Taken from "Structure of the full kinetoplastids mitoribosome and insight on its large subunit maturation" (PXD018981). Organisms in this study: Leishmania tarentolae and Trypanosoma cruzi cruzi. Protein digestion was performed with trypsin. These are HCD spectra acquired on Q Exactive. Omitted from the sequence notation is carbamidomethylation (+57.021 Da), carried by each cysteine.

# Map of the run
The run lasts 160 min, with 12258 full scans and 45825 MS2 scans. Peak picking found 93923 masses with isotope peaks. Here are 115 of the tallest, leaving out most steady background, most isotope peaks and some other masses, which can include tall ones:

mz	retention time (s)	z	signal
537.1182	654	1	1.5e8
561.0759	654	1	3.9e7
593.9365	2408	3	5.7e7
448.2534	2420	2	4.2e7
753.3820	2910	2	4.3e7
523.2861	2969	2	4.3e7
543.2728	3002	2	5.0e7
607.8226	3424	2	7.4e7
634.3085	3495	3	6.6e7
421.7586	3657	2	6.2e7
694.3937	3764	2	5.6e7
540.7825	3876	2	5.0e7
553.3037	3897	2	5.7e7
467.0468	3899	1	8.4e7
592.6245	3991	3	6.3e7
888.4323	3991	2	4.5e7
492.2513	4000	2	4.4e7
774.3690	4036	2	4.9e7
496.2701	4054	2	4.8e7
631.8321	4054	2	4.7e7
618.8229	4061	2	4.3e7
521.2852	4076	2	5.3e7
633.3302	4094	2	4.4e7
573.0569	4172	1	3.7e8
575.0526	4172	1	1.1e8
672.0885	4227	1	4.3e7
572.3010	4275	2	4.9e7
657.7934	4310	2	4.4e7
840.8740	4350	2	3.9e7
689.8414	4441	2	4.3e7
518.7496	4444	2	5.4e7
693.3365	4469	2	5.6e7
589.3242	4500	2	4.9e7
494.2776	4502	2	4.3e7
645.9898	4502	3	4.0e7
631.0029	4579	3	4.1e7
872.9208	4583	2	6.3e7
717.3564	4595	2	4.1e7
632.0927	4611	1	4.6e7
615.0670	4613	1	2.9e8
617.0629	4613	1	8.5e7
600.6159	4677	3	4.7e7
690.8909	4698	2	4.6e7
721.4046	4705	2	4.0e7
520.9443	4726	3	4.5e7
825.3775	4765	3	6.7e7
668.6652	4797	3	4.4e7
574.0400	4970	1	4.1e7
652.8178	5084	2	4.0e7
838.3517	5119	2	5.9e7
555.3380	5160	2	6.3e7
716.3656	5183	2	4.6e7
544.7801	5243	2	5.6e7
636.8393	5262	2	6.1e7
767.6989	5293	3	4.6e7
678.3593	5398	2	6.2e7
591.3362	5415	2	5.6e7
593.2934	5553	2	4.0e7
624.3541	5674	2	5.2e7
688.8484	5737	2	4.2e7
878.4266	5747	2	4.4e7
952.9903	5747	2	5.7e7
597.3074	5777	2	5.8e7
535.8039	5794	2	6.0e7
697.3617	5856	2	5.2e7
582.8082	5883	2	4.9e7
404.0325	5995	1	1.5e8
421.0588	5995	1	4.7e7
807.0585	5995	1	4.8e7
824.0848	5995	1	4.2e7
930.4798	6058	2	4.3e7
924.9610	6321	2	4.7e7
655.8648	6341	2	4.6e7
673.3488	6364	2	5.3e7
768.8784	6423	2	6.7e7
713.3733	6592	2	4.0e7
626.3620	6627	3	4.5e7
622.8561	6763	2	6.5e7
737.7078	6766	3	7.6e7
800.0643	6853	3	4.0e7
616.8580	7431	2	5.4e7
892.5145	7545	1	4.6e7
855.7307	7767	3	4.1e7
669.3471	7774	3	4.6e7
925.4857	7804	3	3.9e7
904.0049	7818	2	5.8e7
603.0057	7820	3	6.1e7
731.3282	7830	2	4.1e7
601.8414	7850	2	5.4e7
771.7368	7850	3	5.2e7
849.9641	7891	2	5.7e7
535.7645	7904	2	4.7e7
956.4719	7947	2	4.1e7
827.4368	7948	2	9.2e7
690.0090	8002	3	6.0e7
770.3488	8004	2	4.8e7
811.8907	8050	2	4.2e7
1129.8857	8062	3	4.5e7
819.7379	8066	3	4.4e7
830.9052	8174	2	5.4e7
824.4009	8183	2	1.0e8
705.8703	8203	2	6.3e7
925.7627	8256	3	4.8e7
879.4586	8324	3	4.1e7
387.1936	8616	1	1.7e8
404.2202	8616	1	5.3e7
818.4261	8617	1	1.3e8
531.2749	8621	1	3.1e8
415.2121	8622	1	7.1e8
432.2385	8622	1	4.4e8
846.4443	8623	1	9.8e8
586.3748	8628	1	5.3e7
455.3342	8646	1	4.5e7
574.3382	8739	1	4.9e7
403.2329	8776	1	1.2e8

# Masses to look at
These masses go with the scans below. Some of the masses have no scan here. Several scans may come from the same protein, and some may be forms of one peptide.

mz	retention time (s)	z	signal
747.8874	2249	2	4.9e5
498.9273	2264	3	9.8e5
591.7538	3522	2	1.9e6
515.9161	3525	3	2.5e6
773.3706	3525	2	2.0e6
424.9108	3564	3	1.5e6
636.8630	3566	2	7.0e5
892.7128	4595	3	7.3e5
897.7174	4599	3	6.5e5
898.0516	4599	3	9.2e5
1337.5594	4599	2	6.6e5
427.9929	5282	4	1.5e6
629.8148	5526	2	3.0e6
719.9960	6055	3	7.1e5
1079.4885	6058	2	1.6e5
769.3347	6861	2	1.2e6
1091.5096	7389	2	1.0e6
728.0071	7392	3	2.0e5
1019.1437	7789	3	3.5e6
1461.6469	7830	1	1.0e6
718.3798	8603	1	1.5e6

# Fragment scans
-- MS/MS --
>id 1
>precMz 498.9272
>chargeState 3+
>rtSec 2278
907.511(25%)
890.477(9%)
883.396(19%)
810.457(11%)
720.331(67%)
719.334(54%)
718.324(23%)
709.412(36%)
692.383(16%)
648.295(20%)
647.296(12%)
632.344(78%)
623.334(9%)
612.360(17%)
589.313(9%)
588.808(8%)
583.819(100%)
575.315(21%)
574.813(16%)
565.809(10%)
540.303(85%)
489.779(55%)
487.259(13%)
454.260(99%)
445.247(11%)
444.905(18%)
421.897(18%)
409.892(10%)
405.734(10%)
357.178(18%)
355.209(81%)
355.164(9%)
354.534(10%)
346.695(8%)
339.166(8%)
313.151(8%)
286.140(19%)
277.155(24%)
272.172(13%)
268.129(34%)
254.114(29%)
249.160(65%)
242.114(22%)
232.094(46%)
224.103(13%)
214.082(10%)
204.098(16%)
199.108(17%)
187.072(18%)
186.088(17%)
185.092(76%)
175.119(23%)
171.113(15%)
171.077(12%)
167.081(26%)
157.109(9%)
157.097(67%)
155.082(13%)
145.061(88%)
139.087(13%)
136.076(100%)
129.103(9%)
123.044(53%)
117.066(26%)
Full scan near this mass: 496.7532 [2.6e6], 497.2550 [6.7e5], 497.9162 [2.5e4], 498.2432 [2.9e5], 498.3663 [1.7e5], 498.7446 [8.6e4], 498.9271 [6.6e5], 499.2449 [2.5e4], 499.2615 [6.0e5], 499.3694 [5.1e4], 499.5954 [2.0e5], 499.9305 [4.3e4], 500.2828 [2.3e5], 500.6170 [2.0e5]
Best hit: SGSPSTAPTPPSRPR
ID confidence: near certain, 99%
Other possibilities: none close
Source protein: Uncharacterized protein (LtaPh_0202800, A0A640K837)
Annotation:
117.07 a2
145.06 b2
157.10 int(SP-CO)
157.11 y1-H2O
167.08 int(SP-H2O)
171.11 int(PT-CO)
175.12 y1
185.09 int(SP)
199.11 int(PT)
204.10 a3
214.08 b3-H2O
224.10 int(GSP-H2O)
232.09 b3
242.11 int(GSP)
268.13 int(PST-H2O)
272.17 y2
286.14 int(PST)
346.70 y6-NH3++
355.21 y6++
357.18 int(PSTA)
405.73 y7++
421.90 y12+++
454.26 y8++
489.78 y9++
540.30 y10++
574.81 y11-H2O++
575.32 y11-H2O++ 13C
583.82 y11++
612.36 y5
623.33 y12-H2O++
632.34 y12++
692.38 y6-NH3
709.41 y6
810.46 y7
890.48 y8-NH3
907.51 y8

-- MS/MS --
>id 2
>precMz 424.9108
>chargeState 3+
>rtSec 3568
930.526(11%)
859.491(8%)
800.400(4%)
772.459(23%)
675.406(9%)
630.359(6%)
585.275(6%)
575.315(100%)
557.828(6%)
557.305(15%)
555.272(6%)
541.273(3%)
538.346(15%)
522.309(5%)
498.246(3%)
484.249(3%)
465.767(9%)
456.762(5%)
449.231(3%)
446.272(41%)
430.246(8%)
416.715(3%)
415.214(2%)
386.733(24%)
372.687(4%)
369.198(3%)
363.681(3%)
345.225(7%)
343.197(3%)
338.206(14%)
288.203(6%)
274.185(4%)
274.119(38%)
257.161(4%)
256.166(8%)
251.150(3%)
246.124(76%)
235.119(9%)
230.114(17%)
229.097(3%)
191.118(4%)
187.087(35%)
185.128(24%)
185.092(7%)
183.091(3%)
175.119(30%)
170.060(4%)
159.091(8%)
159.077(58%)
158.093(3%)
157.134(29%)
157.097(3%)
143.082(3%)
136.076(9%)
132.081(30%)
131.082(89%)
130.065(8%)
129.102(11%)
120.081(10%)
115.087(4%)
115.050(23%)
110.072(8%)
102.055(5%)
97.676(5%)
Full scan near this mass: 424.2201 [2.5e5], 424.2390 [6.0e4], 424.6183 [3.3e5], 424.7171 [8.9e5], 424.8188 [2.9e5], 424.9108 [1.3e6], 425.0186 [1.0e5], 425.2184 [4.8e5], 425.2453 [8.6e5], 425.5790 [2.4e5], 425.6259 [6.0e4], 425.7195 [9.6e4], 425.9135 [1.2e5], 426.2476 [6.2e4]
Best hit: SAALASPHLHLR
ID confidence: near certain, 99%
Other possibilities: none close
Source protein: Uncharacterized protein (LtaPh_0202800, A0A640K837)
Annotation:
110.07 immonium H
131.08 a2
158.09 y1-NH3
159.08 b2
175.12 y1
230.11 b3
256.17 int(AAL)
288.20 y2
338.21 y5++
343.20 b4
386.73 y6++
430.25 y7++
456.76 y8-H2O++
465.77 y8++
522.31 y9++
538.35 y4
557.83 y10++
675.41 y5
772.46 y6
859.49 y7
930.53 y8
Probable second peptide in the scan: RQMRPYYNLPSKSEHGR, 5+, precursor 424.62. Ions: y3 369.20, y4 498.25, y5 585.28, y7 800.40

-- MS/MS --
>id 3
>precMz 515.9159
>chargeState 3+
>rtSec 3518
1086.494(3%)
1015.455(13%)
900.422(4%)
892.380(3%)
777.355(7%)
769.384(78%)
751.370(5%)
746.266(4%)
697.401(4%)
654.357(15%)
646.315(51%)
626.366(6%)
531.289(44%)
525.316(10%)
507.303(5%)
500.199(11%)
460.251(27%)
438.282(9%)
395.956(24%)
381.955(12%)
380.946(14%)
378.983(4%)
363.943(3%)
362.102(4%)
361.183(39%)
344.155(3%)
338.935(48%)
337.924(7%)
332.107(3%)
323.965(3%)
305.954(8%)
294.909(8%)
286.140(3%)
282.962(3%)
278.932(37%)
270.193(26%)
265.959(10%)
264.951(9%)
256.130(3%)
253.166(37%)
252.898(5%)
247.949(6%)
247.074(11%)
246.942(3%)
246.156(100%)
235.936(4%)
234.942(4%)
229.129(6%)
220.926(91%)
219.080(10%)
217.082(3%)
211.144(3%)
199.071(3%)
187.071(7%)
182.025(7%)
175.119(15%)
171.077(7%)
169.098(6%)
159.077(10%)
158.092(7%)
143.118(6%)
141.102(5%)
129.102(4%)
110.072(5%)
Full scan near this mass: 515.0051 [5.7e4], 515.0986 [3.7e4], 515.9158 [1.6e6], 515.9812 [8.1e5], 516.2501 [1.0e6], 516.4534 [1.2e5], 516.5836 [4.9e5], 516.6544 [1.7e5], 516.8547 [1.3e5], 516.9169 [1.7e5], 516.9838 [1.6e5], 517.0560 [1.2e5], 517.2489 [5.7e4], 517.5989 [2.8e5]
Best hit: IRPASEDMDAVDAR
ID confidence: near certain, 99%
Other possibilities: none close
Source protein: Uncharacterized protein (LtaPh_0202800, A0A640K837)
Annotation:
141.10 int(PA-CO)
158.09 y1-NH3
159.08 int(AS)
169.10 int(PA)
175.12 y1
187.07 int(DA)
199.07 int(SE-H2O)
217.08 int(SE)
219.08 int(DM-CO)
229.13 y2-NH3
246.16 y2
247.07 int(DM)
253.17 b2-NH3
256.13 int(PAS)
270.19 b2
286.14 int(DAV)
332.11 int(SED)
344.16 y3-NH3
361.18 y3
362.10 int(DMD)
438.28 b4
460.25 y4
500.20 int(PASED)
507.30 b5-H2O
525.32 b5
531.29 y5
626.37 a6
646.32 y6
654.36 b6
751.37 b7-H2O
769.38 b7
777.36 y7
892.38 y8
900.42 b8
1015.46 b9
1086.49 b10

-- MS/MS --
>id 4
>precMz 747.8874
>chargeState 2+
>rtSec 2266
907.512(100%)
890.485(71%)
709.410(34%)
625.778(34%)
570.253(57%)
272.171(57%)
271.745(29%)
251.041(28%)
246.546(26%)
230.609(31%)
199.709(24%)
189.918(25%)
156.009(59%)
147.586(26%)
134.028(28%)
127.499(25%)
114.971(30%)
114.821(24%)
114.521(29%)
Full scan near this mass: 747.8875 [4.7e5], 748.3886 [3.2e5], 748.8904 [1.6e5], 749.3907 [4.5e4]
Same neutral mass as scan 1, at another charge and at about the same time. Shared peaks include that scan's y2, y6 and y8.
Best hit: SGSPSTAPTPPSRPR
ID confidence: toss-up, 60%
Other possibilities: another sequence or form - toss-up, 40%
Source protein: Uncharacterized protein (LtaPh_0202800, A0A640K837), if the peptide is right
Annotation:
272.17 y2
570.25 b7-H2O
709.41 y6
890.49 y8-NH3
907.51 y8

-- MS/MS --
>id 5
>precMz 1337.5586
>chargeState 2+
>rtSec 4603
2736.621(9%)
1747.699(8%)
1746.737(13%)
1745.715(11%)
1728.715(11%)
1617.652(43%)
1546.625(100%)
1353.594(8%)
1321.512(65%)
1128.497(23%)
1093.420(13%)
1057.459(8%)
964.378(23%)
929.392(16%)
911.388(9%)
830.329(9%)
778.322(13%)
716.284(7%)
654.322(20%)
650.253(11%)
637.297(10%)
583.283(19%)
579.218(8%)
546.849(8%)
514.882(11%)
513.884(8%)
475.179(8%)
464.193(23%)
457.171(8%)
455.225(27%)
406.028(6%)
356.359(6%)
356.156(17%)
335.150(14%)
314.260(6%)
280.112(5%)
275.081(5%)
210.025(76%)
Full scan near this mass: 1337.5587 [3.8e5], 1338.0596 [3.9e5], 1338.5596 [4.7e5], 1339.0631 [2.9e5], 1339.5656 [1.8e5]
Best hit: SGSAGDPGSNVQAPQPMEGEGAADECR
ID confidence: near certain, 99%
Other possibilities: none close
Source protein: Uncharacterized protein (LtaPh_0202800, A0A640K837)
Annotation:
335.15 y2
356.16 int(PGSN)
455.23 int(PGSNV)
457.17 b6-H2O
464.19 y3
475.18 b6
579.22 y4
583.28 int(PGSNVQ)
650.25 y5
716.28 b9
778.32 y7
830.33 b10
911.39 b11-H2O
929.39 b11
964.38 y9
1057.46 b12
1093.42 y10
1128.50 b13
1321.51 y12
1353.59 b15
1546.63 y14
1617.65 y15
1728.72 y16-NH3
1745.72 y16

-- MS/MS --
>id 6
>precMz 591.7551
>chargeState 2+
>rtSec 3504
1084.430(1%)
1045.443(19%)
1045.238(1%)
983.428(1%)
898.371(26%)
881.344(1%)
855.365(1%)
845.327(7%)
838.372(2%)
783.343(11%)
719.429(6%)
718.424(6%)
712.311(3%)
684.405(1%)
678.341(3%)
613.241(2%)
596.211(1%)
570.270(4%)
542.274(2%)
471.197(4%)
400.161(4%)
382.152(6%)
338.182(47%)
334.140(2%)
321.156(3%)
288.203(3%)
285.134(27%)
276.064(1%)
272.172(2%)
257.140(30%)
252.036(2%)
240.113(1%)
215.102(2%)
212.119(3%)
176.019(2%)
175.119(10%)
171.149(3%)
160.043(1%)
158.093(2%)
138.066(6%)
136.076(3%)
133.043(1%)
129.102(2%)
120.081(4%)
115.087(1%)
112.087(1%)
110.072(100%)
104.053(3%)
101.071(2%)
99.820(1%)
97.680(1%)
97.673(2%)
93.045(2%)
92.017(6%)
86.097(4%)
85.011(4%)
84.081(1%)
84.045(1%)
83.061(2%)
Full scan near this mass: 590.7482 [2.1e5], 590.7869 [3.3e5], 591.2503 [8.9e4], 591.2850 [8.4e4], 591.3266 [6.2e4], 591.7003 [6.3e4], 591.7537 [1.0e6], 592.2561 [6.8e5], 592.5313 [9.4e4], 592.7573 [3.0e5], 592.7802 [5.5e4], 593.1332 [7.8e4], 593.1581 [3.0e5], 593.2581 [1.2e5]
Best hit: HFDAVCDYR
ID confidence: near certain, 99%
Other possibilities: none close
Source protein: Uncharacterized protein (LtaPh_0202800, A0A640K837)
Annotation:
110.07 immonium H
112.09 immonium R-NH3
120.08 immonium F
133.04 immonium C(cam)
136.08 immonium Y
158.09 y1-NH3
175.12 y1
257.14 a2
276.06 int(CD)
285.13 b2
321.16 y2-NH3
334.14 int(FDA)
338.18 y2
382.15 b3-H2O
400.16 b3
471.20 b4
542.27 a5
570.27 b5
596.21 y4-NH3
613.24 y4
712.31 y5
783.34 y6
845.33 b7
881.34 y7-NH3
898.37 y7
1045.44 y8

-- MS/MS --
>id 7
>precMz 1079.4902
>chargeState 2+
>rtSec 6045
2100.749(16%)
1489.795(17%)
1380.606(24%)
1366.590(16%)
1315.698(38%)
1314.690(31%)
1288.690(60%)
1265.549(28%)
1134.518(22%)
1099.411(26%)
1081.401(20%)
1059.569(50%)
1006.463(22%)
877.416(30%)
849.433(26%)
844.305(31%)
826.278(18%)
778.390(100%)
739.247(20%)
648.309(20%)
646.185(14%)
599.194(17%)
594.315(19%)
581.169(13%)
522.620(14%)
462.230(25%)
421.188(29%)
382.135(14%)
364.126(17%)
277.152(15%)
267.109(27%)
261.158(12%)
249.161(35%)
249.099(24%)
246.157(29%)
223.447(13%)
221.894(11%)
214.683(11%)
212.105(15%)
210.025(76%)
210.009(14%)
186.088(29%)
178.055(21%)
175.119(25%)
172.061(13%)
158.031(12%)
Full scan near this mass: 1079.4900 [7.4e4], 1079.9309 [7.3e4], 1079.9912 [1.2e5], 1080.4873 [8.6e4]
Best hit: EHDGCASSPSAPLAPLFCNK
ID confidence: very likely, 90%
Other possibilities: none close
Source protein: Uncharacterized protein (LtaPh_0202800, A0A640K837)
Annotation:
249.10 b2-H2O
261.16 y2
267.11 b2
364.13 b3-H2O
382.14 b3
421.19 y3
581.17 b5-H2O
599.19 b5
739.25 b7-H2O
778.39 y6
826.28 b8-H2O
844.31 b8
849.43 y7
1006.46 y19-NH3++
1059.57 y9
1081.40 b11-H2O
1099.41 b11
1314.69 y12
1315.70 y12 13C
1380.61 b14

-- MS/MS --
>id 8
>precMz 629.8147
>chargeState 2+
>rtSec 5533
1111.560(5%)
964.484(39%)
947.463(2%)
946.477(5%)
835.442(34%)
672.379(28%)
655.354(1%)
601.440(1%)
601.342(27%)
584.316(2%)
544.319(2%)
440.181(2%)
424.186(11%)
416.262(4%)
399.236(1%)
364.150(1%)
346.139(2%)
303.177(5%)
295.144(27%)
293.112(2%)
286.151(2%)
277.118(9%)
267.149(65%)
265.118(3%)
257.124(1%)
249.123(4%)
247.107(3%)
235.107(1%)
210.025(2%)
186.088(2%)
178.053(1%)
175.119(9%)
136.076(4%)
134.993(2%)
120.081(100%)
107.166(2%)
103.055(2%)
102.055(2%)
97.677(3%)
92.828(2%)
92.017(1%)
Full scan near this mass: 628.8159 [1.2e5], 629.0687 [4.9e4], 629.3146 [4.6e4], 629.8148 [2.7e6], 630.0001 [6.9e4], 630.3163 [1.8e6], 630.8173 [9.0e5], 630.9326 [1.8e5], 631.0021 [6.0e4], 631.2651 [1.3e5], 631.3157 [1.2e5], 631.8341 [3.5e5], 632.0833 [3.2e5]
Best hit: FFEYAGQIQR
ID confidence: near certain, 99%
Other possibilities: none close
Source protein: Uncharacterized protein (LtaPh_0202800, A0A640K837)
Annotation:
102.06 immonium E
120.08 immonium F
136.08 immonium Y
175.12 y1
186.09 int(GQ)
235.11 int(YA)
249.12 int(FE-CO)
257.12 int(AGQ)
265.12 int(EY-CO)
267.15 a2
277.12 int(FE)
286.15 y2-NH3
293.11 int(EY)
295.14 b2
303.18 y2
346.14 int(EYA-H2O)
364.15 int(EYA)
399.24 y3-NH3
416.26 y3
424.19 b3
440.18 int(FEY)
544.32 y4
584.32 y5-NH3
601.34 y5
655.35 y6-NH3
672.38 y6
835.44 y7
946.48 y8-H2O
947.46 y8-NH3
964.48 y8
1111.56 y9

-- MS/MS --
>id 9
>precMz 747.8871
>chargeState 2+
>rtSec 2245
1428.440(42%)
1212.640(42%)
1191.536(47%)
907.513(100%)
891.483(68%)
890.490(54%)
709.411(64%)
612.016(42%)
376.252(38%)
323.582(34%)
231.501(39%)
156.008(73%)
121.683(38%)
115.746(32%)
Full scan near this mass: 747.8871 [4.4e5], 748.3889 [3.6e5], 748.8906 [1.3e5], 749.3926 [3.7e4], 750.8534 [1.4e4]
Best hit: SGSPSTAPTPPSRPR
ID confidence: toss-up, 60%
Other possibilities: another sequence or form - toss-up, 40%
Source protein: Uncharacterized protein (LtaPh_0202800, A0A640K837), if the peptide is right
Annotation:
709.41 y6
890.49 y8-NH3
907.51 y8

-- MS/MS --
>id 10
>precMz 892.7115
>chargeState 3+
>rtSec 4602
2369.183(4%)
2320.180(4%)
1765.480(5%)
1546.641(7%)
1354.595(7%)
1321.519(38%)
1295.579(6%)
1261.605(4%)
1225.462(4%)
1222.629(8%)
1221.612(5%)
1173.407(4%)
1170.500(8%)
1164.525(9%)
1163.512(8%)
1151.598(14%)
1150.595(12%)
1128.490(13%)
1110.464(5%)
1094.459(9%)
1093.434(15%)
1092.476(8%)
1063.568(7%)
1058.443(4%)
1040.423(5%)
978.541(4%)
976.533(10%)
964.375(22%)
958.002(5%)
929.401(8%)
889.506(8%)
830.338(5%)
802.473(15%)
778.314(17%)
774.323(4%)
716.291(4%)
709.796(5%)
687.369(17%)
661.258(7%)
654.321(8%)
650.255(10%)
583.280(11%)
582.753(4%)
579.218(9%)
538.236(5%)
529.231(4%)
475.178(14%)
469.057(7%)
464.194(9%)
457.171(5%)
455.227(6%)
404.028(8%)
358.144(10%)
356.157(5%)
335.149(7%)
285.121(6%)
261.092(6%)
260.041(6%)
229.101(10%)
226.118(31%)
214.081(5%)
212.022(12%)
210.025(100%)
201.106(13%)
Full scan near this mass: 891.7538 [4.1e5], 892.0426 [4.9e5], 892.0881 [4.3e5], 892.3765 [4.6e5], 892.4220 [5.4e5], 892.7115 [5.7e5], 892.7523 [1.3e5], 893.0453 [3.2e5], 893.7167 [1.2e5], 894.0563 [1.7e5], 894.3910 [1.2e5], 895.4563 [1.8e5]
Best hit: SGSAGDPGSNVQAPQPMEGEGAADECR at M+2
ID confidence: near certain, 99%
Other possibilities: none close
Source protein: Uncharacterized protein (LtaPh_0202800, A0A640K837)
Annotation:
214.08 b3-H2O
285.12 b4-H2O
335.15 y2
356.16 int(PGSN)
358.14 int(PME)
455.23 int(PGSNV)
457.17 b6-H2O
464.19 y3
475.18 b6
579.22 y4
583.28 int(PGSNVQ)
650.26 y5
661.26 y12++
716.29 b9
778.31 y7
830.34 b10
929.40 b11
964.38 y9
1040.42 b12-NH3
1093.43 y10
1110.46 b13-H2O
1128.49 b13
1321.52 y12
1546.64 y14

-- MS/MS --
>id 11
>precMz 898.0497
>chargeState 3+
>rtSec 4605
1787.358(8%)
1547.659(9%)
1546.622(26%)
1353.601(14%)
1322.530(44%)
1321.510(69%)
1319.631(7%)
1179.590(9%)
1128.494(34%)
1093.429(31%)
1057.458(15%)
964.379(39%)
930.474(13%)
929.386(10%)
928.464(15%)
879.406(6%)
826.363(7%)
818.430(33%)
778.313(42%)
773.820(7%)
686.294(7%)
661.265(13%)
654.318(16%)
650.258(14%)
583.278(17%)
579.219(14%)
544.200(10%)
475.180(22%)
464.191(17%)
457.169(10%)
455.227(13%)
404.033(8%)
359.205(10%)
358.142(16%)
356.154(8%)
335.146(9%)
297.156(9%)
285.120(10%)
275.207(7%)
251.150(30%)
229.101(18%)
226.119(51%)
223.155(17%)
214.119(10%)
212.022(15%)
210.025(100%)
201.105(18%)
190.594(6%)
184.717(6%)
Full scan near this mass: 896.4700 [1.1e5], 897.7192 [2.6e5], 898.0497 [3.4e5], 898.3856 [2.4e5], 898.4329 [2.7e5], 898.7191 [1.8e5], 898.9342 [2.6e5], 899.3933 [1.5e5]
Best hit: SGSAGDPGSNVQAPQPM[Oxidation]EGEGAADECR at M+2
ID confidence: toss-up, 60%
Other possibilities: SGSAGDP[Oxidation]GSNVQAPQPMEGEGAADECR at M+2 - long shot, 15%; SGSAGDPGSNVQAP[Oxidation]QPMEGEGAADECR at M+2 - long shot, 15%
Positional isomers that this scan does not fully resolve.
Source protein: Uncharacterized protein (LtaPh_0202800, A0A640K837)
Annotation (first sequence):
285.12 b4-H2O
297.16 int(QAP)
335.15 y2
356.15 int(PGSN)
455.23 int(PGSNV)
457.17 b6-H2O
464.19 y3
475.18 b6
579.22 y4
650.26 y5
778.31 y7
929.39 b11
964.38 y9
1057.46 b12
1093.43 y10
1128.49 b13
1353.60 b15

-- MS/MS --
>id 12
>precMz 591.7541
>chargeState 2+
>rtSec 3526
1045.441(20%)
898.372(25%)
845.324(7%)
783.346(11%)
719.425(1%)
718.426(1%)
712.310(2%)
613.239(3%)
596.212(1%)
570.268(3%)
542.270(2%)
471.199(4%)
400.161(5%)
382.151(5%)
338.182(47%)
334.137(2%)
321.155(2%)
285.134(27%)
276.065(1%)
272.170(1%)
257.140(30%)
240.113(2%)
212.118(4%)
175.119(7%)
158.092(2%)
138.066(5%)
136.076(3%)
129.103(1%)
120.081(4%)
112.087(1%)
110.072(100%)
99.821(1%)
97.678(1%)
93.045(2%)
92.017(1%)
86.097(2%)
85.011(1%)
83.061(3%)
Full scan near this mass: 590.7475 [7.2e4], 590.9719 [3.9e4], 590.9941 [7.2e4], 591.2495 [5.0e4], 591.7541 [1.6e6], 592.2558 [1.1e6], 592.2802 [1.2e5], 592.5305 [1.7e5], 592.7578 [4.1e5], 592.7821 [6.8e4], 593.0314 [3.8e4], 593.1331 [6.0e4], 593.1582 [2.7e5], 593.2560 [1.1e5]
The same precursor as scan 6 and at about the same time. Shared peaks include scan 6's b7, y1, y2, y4, y5, y6, y7 and y8.
Best hit: HFDAVCDYR
ID confidence: near certain, 99%
Other possibilities: none close
Source protein: Uncharacterized protein (LtaPh_0202800, A0A640K837)
Annotation:
110.07 immonium H
112.09 immonium R-NH3
120.08 immonium F
136.08 immonium Y
158.09 y1-NH3
175.12 y1
257.14 a2
276.07 int(CD)
285.13 b2
321.16 y2-NH3
334.14 int(FDA)
338.18 y2
382.15 b3-H2O
400.16 b3
471.20 b4
542.27 a5
570.27 b5
596.21 y4-NH3
613.24 y4
712.31 y5
783.35 y6
845.32 b7
898.37 y7
1045.44 y8

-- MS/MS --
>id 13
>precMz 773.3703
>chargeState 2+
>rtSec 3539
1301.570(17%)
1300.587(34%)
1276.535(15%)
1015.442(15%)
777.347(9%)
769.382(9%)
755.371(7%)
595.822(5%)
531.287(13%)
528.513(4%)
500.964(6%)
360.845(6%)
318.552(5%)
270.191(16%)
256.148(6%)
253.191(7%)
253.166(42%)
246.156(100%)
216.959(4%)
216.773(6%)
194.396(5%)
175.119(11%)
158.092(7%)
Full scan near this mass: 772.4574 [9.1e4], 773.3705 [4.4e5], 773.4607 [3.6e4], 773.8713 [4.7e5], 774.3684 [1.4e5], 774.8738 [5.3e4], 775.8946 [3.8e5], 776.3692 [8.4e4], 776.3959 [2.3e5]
The same neutral mass as scan 3, at another charge and at about the same time. Shared peaks include scan 3's b2, b7, b9, y1, y2, y5 and y7.
Best hit: IRPASEDMDAVDAR
ID confidence: very likely, 90%
Other possibilities: none close
Source protein: Uncharacterized protein (LtaPh_0202800, A0A640K837)
Annotation:
158.09 y1-NH3
175.12 y1
246.16 y2
253.17 b2-NH3
270.19 b2
531.29 y5
769.38 b7
777.35 y7
1015.44 b9
1276.54 y12
1300.59 b12

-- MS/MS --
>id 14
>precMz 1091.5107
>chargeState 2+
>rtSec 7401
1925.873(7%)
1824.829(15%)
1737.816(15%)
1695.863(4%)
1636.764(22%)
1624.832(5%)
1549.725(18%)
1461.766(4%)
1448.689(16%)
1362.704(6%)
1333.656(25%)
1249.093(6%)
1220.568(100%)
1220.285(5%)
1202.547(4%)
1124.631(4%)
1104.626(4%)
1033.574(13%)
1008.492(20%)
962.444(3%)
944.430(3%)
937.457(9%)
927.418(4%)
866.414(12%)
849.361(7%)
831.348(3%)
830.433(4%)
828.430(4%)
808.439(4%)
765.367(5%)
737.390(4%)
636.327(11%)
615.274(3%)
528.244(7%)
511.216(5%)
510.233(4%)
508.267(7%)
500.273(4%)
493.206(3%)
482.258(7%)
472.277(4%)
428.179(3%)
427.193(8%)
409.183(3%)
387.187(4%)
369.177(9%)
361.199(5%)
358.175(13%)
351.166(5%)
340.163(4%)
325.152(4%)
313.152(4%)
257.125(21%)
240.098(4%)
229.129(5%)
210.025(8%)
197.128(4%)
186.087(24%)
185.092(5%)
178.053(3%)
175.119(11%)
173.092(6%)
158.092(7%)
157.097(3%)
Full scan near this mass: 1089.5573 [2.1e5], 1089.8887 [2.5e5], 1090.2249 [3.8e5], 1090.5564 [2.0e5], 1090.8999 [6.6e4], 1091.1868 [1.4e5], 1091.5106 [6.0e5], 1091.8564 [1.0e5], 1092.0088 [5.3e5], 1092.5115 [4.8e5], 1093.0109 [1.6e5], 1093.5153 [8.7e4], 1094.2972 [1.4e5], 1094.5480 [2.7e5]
Best hit: NAATSTSTDLPDAATEQFWR
ID confidence: near certain, 99%
Other possibilities: none close
Source protein: Uncharacterized protein (LtaPh_0202800, A0A640K837)
Annotation:
158.09 a2
173.09 int(AT)
175.12 y1
186.09 b2
229.13 a3
240.10 b3-NH3
257.13 b3
340.16 b4-H2O
358.18 b4
361.20 y2
427.19 b5-H2O
428.18 b5-NH3
508.27 y3
528.24 b6-H2O
615.27 b7-H2O
636.33 y4
765.37 y5
831.35 b9-H2O
849.36 b9
866.41 y6
937.46 y7
944.43 b10-H2O
962.44 b10
1008.49 y8
1202.55 y10-H2O
1220.57 y10
1333.66 y11
1448.69 y12
1549.73 y13
1636.76 y14
1737.82 y15
1824.83 y16
1925.87 y17

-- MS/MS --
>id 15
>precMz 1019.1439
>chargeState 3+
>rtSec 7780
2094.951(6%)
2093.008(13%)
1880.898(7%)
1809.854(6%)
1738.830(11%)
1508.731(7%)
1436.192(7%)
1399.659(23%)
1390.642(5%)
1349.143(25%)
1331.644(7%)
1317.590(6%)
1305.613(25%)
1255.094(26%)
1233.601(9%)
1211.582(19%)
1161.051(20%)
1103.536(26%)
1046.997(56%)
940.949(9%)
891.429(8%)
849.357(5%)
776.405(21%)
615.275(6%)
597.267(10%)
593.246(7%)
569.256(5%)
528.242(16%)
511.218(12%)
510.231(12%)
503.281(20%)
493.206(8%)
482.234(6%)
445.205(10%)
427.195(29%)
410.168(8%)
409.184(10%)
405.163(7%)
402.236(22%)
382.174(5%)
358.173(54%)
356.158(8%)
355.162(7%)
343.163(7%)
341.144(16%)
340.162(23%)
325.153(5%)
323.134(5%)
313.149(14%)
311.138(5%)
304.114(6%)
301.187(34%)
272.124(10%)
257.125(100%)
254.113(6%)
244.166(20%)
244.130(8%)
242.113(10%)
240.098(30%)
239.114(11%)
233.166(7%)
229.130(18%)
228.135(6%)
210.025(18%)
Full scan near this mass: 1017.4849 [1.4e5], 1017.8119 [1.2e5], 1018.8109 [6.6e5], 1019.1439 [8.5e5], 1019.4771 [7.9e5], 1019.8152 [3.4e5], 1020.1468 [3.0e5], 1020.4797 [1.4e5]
Best hit: NAATSTSTDLPDAATEQFWRDCITTGPK at M+1
ID confidence: near certain, 99%
Other possibilities: none close
Source protein: Uncharacterized protein (LtaPh_0202800, A0A640K837)
Annotation:
229.13 a3
239.11 b3-H2O
240.10 b3-NH3
244.13 int(AAT)
244.17 y2
257.13 b3
301.19 y3
304.11 int(STD)
340.16 b4-H2O
341.14 b4-NH3
355.16 int(PDAA)
358.17 b4
402.24 y4
405.16 int(TSTD)
427.20 b5-H2O
445.21 b5
503.28 y5
528.24 b6-H2O
615.28 b7-H2O
776.41 y7
849.36 b9
891.43 y8
940.95 y16++
1047.00 y18++
1103.54 y19++
1161.05 y20++
1211.58 y21++
1233.60 y10
1255.09 y22++
1305.61 y23++
1349.14 y24++
1390.64 y25-H2O++
1399.66 y25++
1508.73 y12
1738.83 y14
1809.85 y15
1880.90 y16
2093.01 y18

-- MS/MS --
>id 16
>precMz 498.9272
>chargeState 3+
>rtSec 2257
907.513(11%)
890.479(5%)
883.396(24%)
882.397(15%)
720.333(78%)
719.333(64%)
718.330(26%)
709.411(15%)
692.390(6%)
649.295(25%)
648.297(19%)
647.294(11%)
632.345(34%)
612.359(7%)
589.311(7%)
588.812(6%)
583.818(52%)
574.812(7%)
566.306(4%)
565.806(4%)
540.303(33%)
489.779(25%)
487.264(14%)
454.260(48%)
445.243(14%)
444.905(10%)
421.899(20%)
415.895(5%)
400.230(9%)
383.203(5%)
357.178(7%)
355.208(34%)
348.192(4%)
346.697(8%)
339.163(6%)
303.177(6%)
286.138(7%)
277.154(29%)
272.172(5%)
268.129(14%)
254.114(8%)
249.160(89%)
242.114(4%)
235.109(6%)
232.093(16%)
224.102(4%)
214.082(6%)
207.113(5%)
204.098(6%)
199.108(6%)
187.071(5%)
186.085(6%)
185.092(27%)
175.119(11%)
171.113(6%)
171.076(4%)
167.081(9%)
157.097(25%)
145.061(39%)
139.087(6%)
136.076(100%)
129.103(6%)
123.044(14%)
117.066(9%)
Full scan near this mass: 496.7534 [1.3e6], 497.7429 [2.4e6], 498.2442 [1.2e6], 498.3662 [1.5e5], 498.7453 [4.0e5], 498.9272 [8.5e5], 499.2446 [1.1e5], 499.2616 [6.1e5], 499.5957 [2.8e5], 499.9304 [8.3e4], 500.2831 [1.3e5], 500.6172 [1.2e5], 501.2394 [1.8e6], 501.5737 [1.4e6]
Same precursor as scan 1 and at about the same time. Shared peaks include scan 1's y6++, y8, y8++, y9++, y10++, y11++, y12++ and y12+++.
Best hit: SGSPSTAPTPPSRPR
ID confidence: near certain, 99%
Other possibilities: none close
Source protein: Uncharacterized protein (LtaPh_0202800, A0A640K837)
Annotation:
117.07 a2
145.06 b2
175.12 y1
204.10 a3
214.08 b3-H2O
224.10 int(GSP-H2O)
232.09 b3
242.11 int(GSP)
268.13 int(PST-H2O)
272.17 y2
286.14 int(PST)
346.70 y6-NH3++
355.21 y6++
357.18 int(PSTA)
421.90 y12+++
454.26 y8++
489.78 y9++
540.30 y10++
574.81 y11-H2O++
583.82 y11++
612.36 y5
632.35 y12++
692.39 y6-NH3
709.41 y6
890.48 y8-NH3
907.51 y8
Probable second peptide in the scan: LYACSPQR, 2+, precursor 497.74. Ions: b2 277.15, y2 303.18, b3 348.19, y3 400.23, y4 487.26, y5 647.29, y6 718.33

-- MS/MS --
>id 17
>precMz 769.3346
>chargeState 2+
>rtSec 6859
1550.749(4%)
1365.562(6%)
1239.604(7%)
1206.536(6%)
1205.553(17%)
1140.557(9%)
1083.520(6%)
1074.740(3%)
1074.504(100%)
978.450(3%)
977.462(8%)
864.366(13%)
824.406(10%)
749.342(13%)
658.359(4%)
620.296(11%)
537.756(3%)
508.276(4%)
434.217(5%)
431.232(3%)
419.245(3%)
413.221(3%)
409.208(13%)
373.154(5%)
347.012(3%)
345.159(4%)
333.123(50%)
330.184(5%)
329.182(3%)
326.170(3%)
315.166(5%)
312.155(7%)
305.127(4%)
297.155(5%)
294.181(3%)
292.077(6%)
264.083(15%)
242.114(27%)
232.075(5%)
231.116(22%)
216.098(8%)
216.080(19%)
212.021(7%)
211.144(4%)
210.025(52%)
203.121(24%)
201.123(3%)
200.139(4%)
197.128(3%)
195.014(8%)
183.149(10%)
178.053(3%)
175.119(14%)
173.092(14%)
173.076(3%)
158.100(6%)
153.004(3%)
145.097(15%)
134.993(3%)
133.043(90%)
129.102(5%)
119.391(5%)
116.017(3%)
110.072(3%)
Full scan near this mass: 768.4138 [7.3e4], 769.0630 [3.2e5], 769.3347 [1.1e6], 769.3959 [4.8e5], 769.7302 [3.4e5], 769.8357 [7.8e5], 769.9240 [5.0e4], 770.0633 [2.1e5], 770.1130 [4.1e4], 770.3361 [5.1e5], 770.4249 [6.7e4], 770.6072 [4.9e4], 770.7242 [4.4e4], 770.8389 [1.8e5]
Best hit: TACMPLDEWCVR
ID confidence: near certain, 99%
Other possibilities: none close
Source protein: Uncharacterized protein (LtaPh_0202800, A0A640K837)
Annotation:
133.04 immonium C(cam)
145.10 a2
173.09 b2
175.12 y1
305.13 a3
326.17 int(PLD)
333.12 b3
434.22 y3
537.76 y8++
620.30 y4
749.34 y5
864.37 y6
977.46 y7
1074.50 y8
1205.55 y9
1365.56 y10
Probable second peptide in the scan: MVVTNIPPVDVGPETHAEMIR, 3+, precursor 769.06. Ions: b2 231.12, b3 330.18, y3 419.25, b4 431.23, b6 658.36, y9 1083.52

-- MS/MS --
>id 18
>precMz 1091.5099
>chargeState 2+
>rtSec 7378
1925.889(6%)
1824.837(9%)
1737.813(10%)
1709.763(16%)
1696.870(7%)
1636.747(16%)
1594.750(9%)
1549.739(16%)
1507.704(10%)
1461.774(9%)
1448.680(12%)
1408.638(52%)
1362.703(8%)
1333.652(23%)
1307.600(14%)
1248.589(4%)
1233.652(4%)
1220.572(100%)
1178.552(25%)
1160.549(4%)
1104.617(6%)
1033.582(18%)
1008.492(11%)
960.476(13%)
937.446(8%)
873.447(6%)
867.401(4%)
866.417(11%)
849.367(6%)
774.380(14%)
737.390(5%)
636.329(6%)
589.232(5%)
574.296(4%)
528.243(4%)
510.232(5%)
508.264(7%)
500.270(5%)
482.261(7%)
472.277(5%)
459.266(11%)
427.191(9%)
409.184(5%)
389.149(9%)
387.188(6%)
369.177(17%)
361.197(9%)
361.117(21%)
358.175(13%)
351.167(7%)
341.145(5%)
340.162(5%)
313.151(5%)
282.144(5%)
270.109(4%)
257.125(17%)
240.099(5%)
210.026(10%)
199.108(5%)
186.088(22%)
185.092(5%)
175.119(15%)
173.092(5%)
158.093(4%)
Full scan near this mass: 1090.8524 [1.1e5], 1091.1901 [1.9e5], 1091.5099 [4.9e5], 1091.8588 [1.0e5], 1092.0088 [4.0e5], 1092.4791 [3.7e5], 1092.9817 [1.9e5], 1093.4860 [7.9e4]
The same precursor as scan 14 and at about the same time. Shared peaks include scan 14's y10, y11, y12, y13, y14, y15, y16 and y17.
Best hit: NAATSTSTDLPDAATEQFWR
ID confidence: near certain, 99%
Other possibilities: none close
Source protein: Uncharacterized protein (LtaPh_0202800, A0A640K837)
Annotation:
158.09 a2
173.09 int(AT)
175.12 y1
186.09 b2
240.10 b3-NH3
257.13 b3
340.16 b4-H2O
341.15 b4-NH3
358.18 b4
361.20 y2
427.19 b5-H2O
508.26 y3
528.24 b6-H2O
636.33 y4
849.37 b9
866.42 y6
937.45 y7
1008.49 y8
1220.57 y10
1333.65 y11
1448.68 y12
1549.74 y13
1636.75 y14
1737.81 y15
1824.84 y16
1925.89 y17

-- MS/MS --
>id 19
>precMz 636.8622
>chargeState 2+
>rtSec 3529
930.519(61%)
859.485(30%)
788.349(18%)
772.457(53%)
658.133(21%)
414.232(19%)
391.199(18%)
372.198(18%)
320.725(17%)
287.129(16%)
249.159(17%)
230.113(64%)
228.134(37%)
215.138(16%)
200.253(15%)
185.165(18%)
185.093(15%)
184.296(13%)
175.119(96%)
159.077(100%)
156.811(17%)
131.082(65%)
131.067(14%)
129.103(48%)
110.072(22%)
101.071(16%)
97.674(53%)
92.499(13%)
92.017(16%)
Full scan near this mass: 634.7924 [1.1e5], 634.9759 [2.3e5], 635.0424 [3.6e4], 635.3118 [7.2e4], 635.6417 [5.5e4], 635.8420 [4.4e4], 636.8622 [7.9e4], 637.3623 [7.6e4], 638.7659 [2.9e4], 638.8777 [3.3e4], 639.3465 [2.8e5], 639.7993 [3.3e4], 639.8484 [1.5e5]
Same neutral mass as scan 2, at another charge. Recurring here: scan 2's b2, b3, y1, y6, y7 and y8.
Best hit: SAALASPHLHLR
ID confidence: near certain, 99%
Other possibilities: none close
Source protein: Uncharacterized protein (LtaPh_0202800, A0A640K837)
Annotation:
110.07 immonium H
131.08 a2
159.08 b2
175.12 y1
185.09 int(SP)
230.11 b3
414.23 b5
772.46 y6
859.49 y7
930.52 y8

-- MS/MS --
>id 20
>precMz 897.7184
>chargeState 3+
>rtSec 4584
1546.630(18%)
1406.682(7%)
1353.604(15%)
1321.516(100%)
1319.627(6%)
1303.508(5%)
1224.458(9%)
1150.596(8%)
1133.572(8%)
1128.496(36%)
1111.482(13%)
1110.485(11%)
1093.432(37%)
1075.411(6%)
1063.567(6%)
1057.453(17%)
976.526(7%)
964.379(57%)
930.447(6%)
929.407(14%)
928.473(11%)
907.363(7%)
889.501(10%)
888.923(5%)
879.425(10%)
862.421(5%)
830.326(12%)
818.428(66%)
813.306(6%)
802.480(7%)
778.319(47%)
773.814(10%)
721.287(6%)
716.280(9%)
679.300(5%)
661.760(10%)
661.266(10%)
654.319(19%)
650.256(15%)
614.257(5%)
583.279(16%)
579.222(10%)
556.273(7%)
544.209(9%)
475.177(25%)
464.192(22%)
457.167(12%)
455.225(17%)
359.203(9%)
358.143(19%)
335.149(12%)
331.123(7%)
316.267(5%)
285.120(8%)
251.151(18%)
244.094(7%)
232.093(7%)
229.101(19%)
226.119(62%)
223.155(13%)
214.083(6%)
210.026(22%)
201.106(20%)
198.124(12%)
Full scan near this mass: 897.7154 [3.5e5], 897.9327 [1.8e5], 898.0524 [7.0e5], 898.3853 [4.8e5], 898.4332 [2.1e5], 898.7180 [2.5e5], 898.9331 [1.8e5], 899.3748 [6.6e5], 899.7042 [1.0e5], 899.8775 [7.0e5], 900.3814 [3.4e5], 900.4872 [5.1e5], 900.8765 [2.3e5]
Best hit: SGSAGDPGSNVQAP[Oxidation]QPMEGEGAADECR at M+1
ID confidence: likely, 80%
Other possibilities: SGSAGDPGSNVQAPQPM[Oxidation]EGEGAADECR at M+1 - long shot, 5%
Positional isomers that this scan does not fully resolve.
Source protein: Uncharacterized protein (LtaPh_0202800, A0A640K837)
Annotation (first sequence):
198.12 int(QP-CO)
201.11 int(PM-CO)
214.08 b3-H2O
226.12 int(QP)
229.10 int(PM)
232.09 b3
244.09 int(AGD)
285.12 b4-H2O
331.12 int(SAGD)
335.15 y2
358.14 int(PME)
455.23 int(PGSNV)
457.17 b6-H2O
464.19 y3
475.18 b6
544.21 int(PMEGE)
579.22 y4
650.26 y5
661.27 y12++
716.28 b9
721.29 y6
778.32 y7
813.31 b10-NH3
830.33 b10
907.36 y8
929.41 b11
964.38 y9
1057.45 b12
1075.41 y10-H2O
1093.43 y10
1110.49 b13-H2O
1111.48 b13-NH3
1128.50 b13
1224.46 y11
1303.51 y12-H2O
1321.52 y12

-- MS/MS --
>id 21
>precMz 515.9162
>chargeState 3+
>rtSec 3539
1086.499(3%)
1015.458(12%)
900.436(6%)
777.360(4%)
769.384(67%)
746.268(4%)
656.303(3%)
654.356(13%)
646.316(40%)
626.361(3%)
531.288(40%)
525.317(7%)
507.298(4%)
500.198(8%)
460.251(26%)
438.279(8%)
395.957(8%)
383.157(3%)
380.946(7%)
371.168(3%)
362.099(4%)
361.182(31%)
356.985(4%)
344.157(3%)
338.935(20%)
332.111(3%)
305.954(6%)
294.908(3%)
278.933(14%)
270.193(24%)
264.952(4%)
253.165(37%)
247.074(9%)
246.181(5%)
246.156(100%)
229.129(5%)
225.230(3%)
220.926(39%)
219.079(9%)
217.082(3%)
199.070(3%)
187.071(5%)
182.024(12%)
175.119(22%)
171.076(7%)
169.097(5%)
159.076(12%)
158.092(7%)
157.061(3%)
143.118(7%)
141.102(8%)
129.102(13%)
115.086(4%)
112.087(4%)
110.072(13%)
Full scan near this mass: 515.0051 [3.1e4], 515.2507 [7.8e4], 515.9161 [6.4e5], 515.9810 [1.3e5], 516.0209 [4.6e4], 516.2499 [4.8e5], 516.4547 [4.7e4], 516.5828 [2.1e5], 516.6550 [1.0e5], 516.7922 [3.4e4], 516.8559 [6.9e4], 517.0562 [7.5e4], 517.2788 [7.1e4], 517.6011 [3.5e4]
Same neutral mass as scan 13, at another charge and at about the same time. Shared peaks include scan 13's b2, b7, b9, y1, y2, y5 and y7.
Best hit: IRPASEDMDAVDAR
ID confidence: near certain, 99%
Other possibilities: none close
Source protein: Uncharacterized protein (LtaPh_0202800, A0A640K837)
Annotation:
112.09 immonium R-NH3
141.10 int(PA-CO)
158.09 y1-NH3
159.08 int(AS)
169.10 int(PA)
175.12 y1
187.07 int(DA)
199.07 int(SE-H2O)
217.08 int(SE)
219.08 int(DM-CO)
229.13 y2-NH3
246.16 y2
247.07 int(DM)
253.17 b2-NH3
270.19 b2
332.11 int(SED)
344.16 y3-NH3
361.18 y3
362.10 int(DMD)
438.28 b4
460.25 y4
500.20 int(PASED)
507.30 b5-H2O
525.32 b5
531.29 y5
626.36 a6
646.32 y6
654.36 b6
769.38 b7
777.36 y7
900.44 b8
1015.46 b9
1086.50 b10

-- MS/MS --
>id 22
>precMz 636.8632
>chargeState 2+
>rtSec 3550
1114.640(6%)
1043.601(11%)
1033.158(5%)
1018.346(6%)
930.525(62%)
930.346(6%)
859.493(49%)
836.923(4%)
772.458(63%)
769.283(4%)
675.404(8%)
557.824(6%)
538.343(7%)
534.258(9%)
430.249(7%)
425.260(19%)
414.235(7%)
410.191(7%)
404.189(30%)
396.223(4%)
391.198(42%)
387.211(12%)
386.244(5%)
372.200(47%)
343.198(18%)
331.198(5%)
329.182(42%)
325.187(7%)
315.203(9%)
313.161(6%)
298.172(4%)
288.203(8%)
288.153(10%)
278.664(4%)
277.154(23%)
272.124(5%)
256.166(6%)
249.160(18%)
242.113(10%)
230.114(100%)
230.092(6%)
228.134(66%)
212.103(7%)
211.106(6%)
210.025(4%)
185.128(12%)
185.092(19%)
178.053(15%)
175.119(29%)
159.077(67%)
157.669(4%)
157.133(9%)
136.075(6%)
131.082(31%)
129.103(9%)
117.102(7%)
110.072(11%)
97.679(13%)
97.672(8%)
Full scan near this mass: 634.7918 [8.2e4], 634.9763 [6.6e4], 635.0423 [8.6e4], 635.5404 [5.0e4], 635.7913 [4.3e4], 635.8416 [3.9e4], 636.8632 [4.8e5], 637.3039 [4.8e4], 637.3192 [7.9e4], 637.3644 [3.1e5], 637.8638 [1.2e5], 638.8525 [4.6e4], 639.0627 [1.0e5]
The same neutral mass as scan 2, at another charge and at about the same time. Shared peaks include that scan's y2, y4, y5, y6, y7, y7++, y8 and y10++.
Best hit: SAALASPHLHLR
ID confidence: near certain, 99%
Other possibilities: none close
Source protein: Uncharacterized protein (LtaPh_0202800, A0A640K837)
Annotation:
110.07 immonium H
131.08 a2
157.13 int(AL-CO)
159.08 b2
175.12 y1
185.09 int(SP)
185.13 int(AL)
212.10 b3-H2O
230.11 b3
256.17 int(AAL)
288.20 y2
315.20 a4
325.19 b4-H2O
343.20 b4
396.22 b5-H2O
414.24 b5
425.26 y3
430.25 y7++
538.34 y4
557.82 y10++
675.40 y5
772.46 y6
859.49 y7
930.53 y8
1043.60 y9
1114.64 y10

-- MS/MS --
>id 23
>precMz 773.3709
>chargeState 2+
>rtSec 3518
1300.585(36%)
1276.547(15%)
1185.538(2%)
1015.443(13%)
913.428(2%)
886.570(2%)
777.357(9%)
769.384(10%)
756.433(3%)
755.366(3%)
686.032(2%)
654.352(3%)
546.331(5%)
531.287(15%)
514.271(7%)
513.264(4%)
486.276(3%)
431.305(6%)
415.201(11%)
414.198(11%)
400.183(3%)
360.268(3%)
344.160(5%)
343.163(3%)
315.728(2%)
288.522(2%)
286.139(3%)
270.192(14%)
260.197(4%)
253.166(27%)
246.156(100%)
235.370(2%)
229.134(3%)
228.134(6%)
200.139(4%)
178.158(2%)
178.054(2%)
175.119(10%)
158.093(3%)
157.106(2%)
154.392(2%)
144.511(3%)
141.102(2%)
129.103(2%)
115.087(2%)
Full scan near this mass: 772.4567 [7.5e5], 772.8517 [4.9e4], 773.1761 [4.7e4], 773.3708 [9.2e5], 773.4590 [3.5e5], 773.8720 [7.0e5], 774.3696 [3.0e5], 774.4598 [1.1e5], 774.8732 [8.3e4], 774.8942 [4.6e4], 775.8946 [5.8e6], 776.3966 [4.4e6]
The same neutral mass as scan 21, in a different charge state and at about the same time. The peaks in common include that scan's b2, b6, b7, b9, y1, y2, y5 and y7.
Best hit: IRPASEDMDAVDAR
ID confidence: near certain, 99%
Other possibilities: none close
Source protein: Uncharacterized protein (LtaPh_0202800, A0A640K837)
Annotation:
158.09 y1-NH3
175.12 y1
246.16 y2
253.17 b2-NH3
270.19 b2
286.14 int(DAV)
344.16 y3-NH3
531.29 y5
654.35 b6
769.38 b7
777.36 y7
1015.44 b9
1276.55 y12
1300.59 b12

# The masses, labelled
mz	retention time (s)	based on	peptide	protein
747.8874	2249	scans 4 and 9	SGSPSTAPTPPSRPR (uncertain)	Uncharacterized protein (A0A640K837), if the peptide is right
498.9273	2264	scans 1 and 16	SGSPSTAPTPPSRPR	Uncharacterized protein (A0A640K837)
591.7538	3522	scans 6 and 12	HFDAVCDYR	Uncharacterized protein (A0A640K837)
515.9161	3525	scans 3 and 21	IRPASEDMDAVDAR	Uncharacterized protein (A0A640K837)
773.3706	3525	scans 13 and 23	IRPASEDMDAVDAR	Uncharacterized protein (A0A640K837)
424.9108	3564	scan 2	SAALASPHLHLR	Uncharacterized protein (A0A640K837)
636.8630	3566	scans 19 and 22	SAALASPHLHLR	Uncharacterized protein (A0A640K837)
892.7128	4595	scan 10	SGSAGDPGSNVQAPQPMEGEGAADECR at M+2	Uncharacterized protein (A0A640K837)
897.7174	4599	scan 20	SGSAGDPGSNVQAP[Oxidation]QPMEGEGAADECR at M+1 (site uncertain)	Uncharacterized protein (A0A640K837)
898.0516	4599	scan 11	SGSAGDPGSNVQAPQPM[Oxidation]EGEGAADECR at M+2 (site uncertain)	Uncharacterized protein (A0A640K837)
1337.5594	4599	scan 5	SGSAGDPGSNVQAPQPMEGEGAADECR	Uncharacterized protein (A0A640K837)
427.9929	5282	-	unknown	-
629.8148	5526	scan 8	FFEYAGQIQR	Uncharacterized protein (A0A640K837)
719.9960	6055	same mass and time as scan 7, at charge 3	EHDGCASSPSAPLAPLFCNK	Uncharacterized protein (A0A640K837)
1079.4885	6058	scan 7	EHDGCASSPSAPLAPLFCNK	Uncharacterized protein (A0A640K837)
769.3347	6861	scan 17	TACMPLDEWCVR	Uncharacterized protein (A0A640K837)
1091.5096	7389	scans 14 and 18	NAATSTSTDLPDAATEQFWR	Uncharacterized protein (A0A640K837)
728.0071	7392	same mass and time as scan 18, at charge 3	NAATSTSTDLPDAATEQFWR	Uncharacterized protein (A0A640K837)
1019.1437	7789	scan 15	NAATSTSTDLPDAATEQFWRDCITTGPK at M+1	Uncharacterized protein (A0A640K837)
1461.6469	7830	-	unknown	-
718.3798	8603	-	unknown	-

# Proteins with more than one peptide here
- Scans 1, 2, 3, 5, 6, 7, 8, 10, 11, 12, 13, 14, 15, 16, 17, 18, 19, 20, 21, 22 and 23: 10 peptides of Uncharacterized protein (LtaPh_0202800, A0A640K837). These scans cover residues 367-417, 426-434, 441-455, 536-547, 556-575 and 616-655 of its 1077 residues. Scans 4 and 9 may belong here too.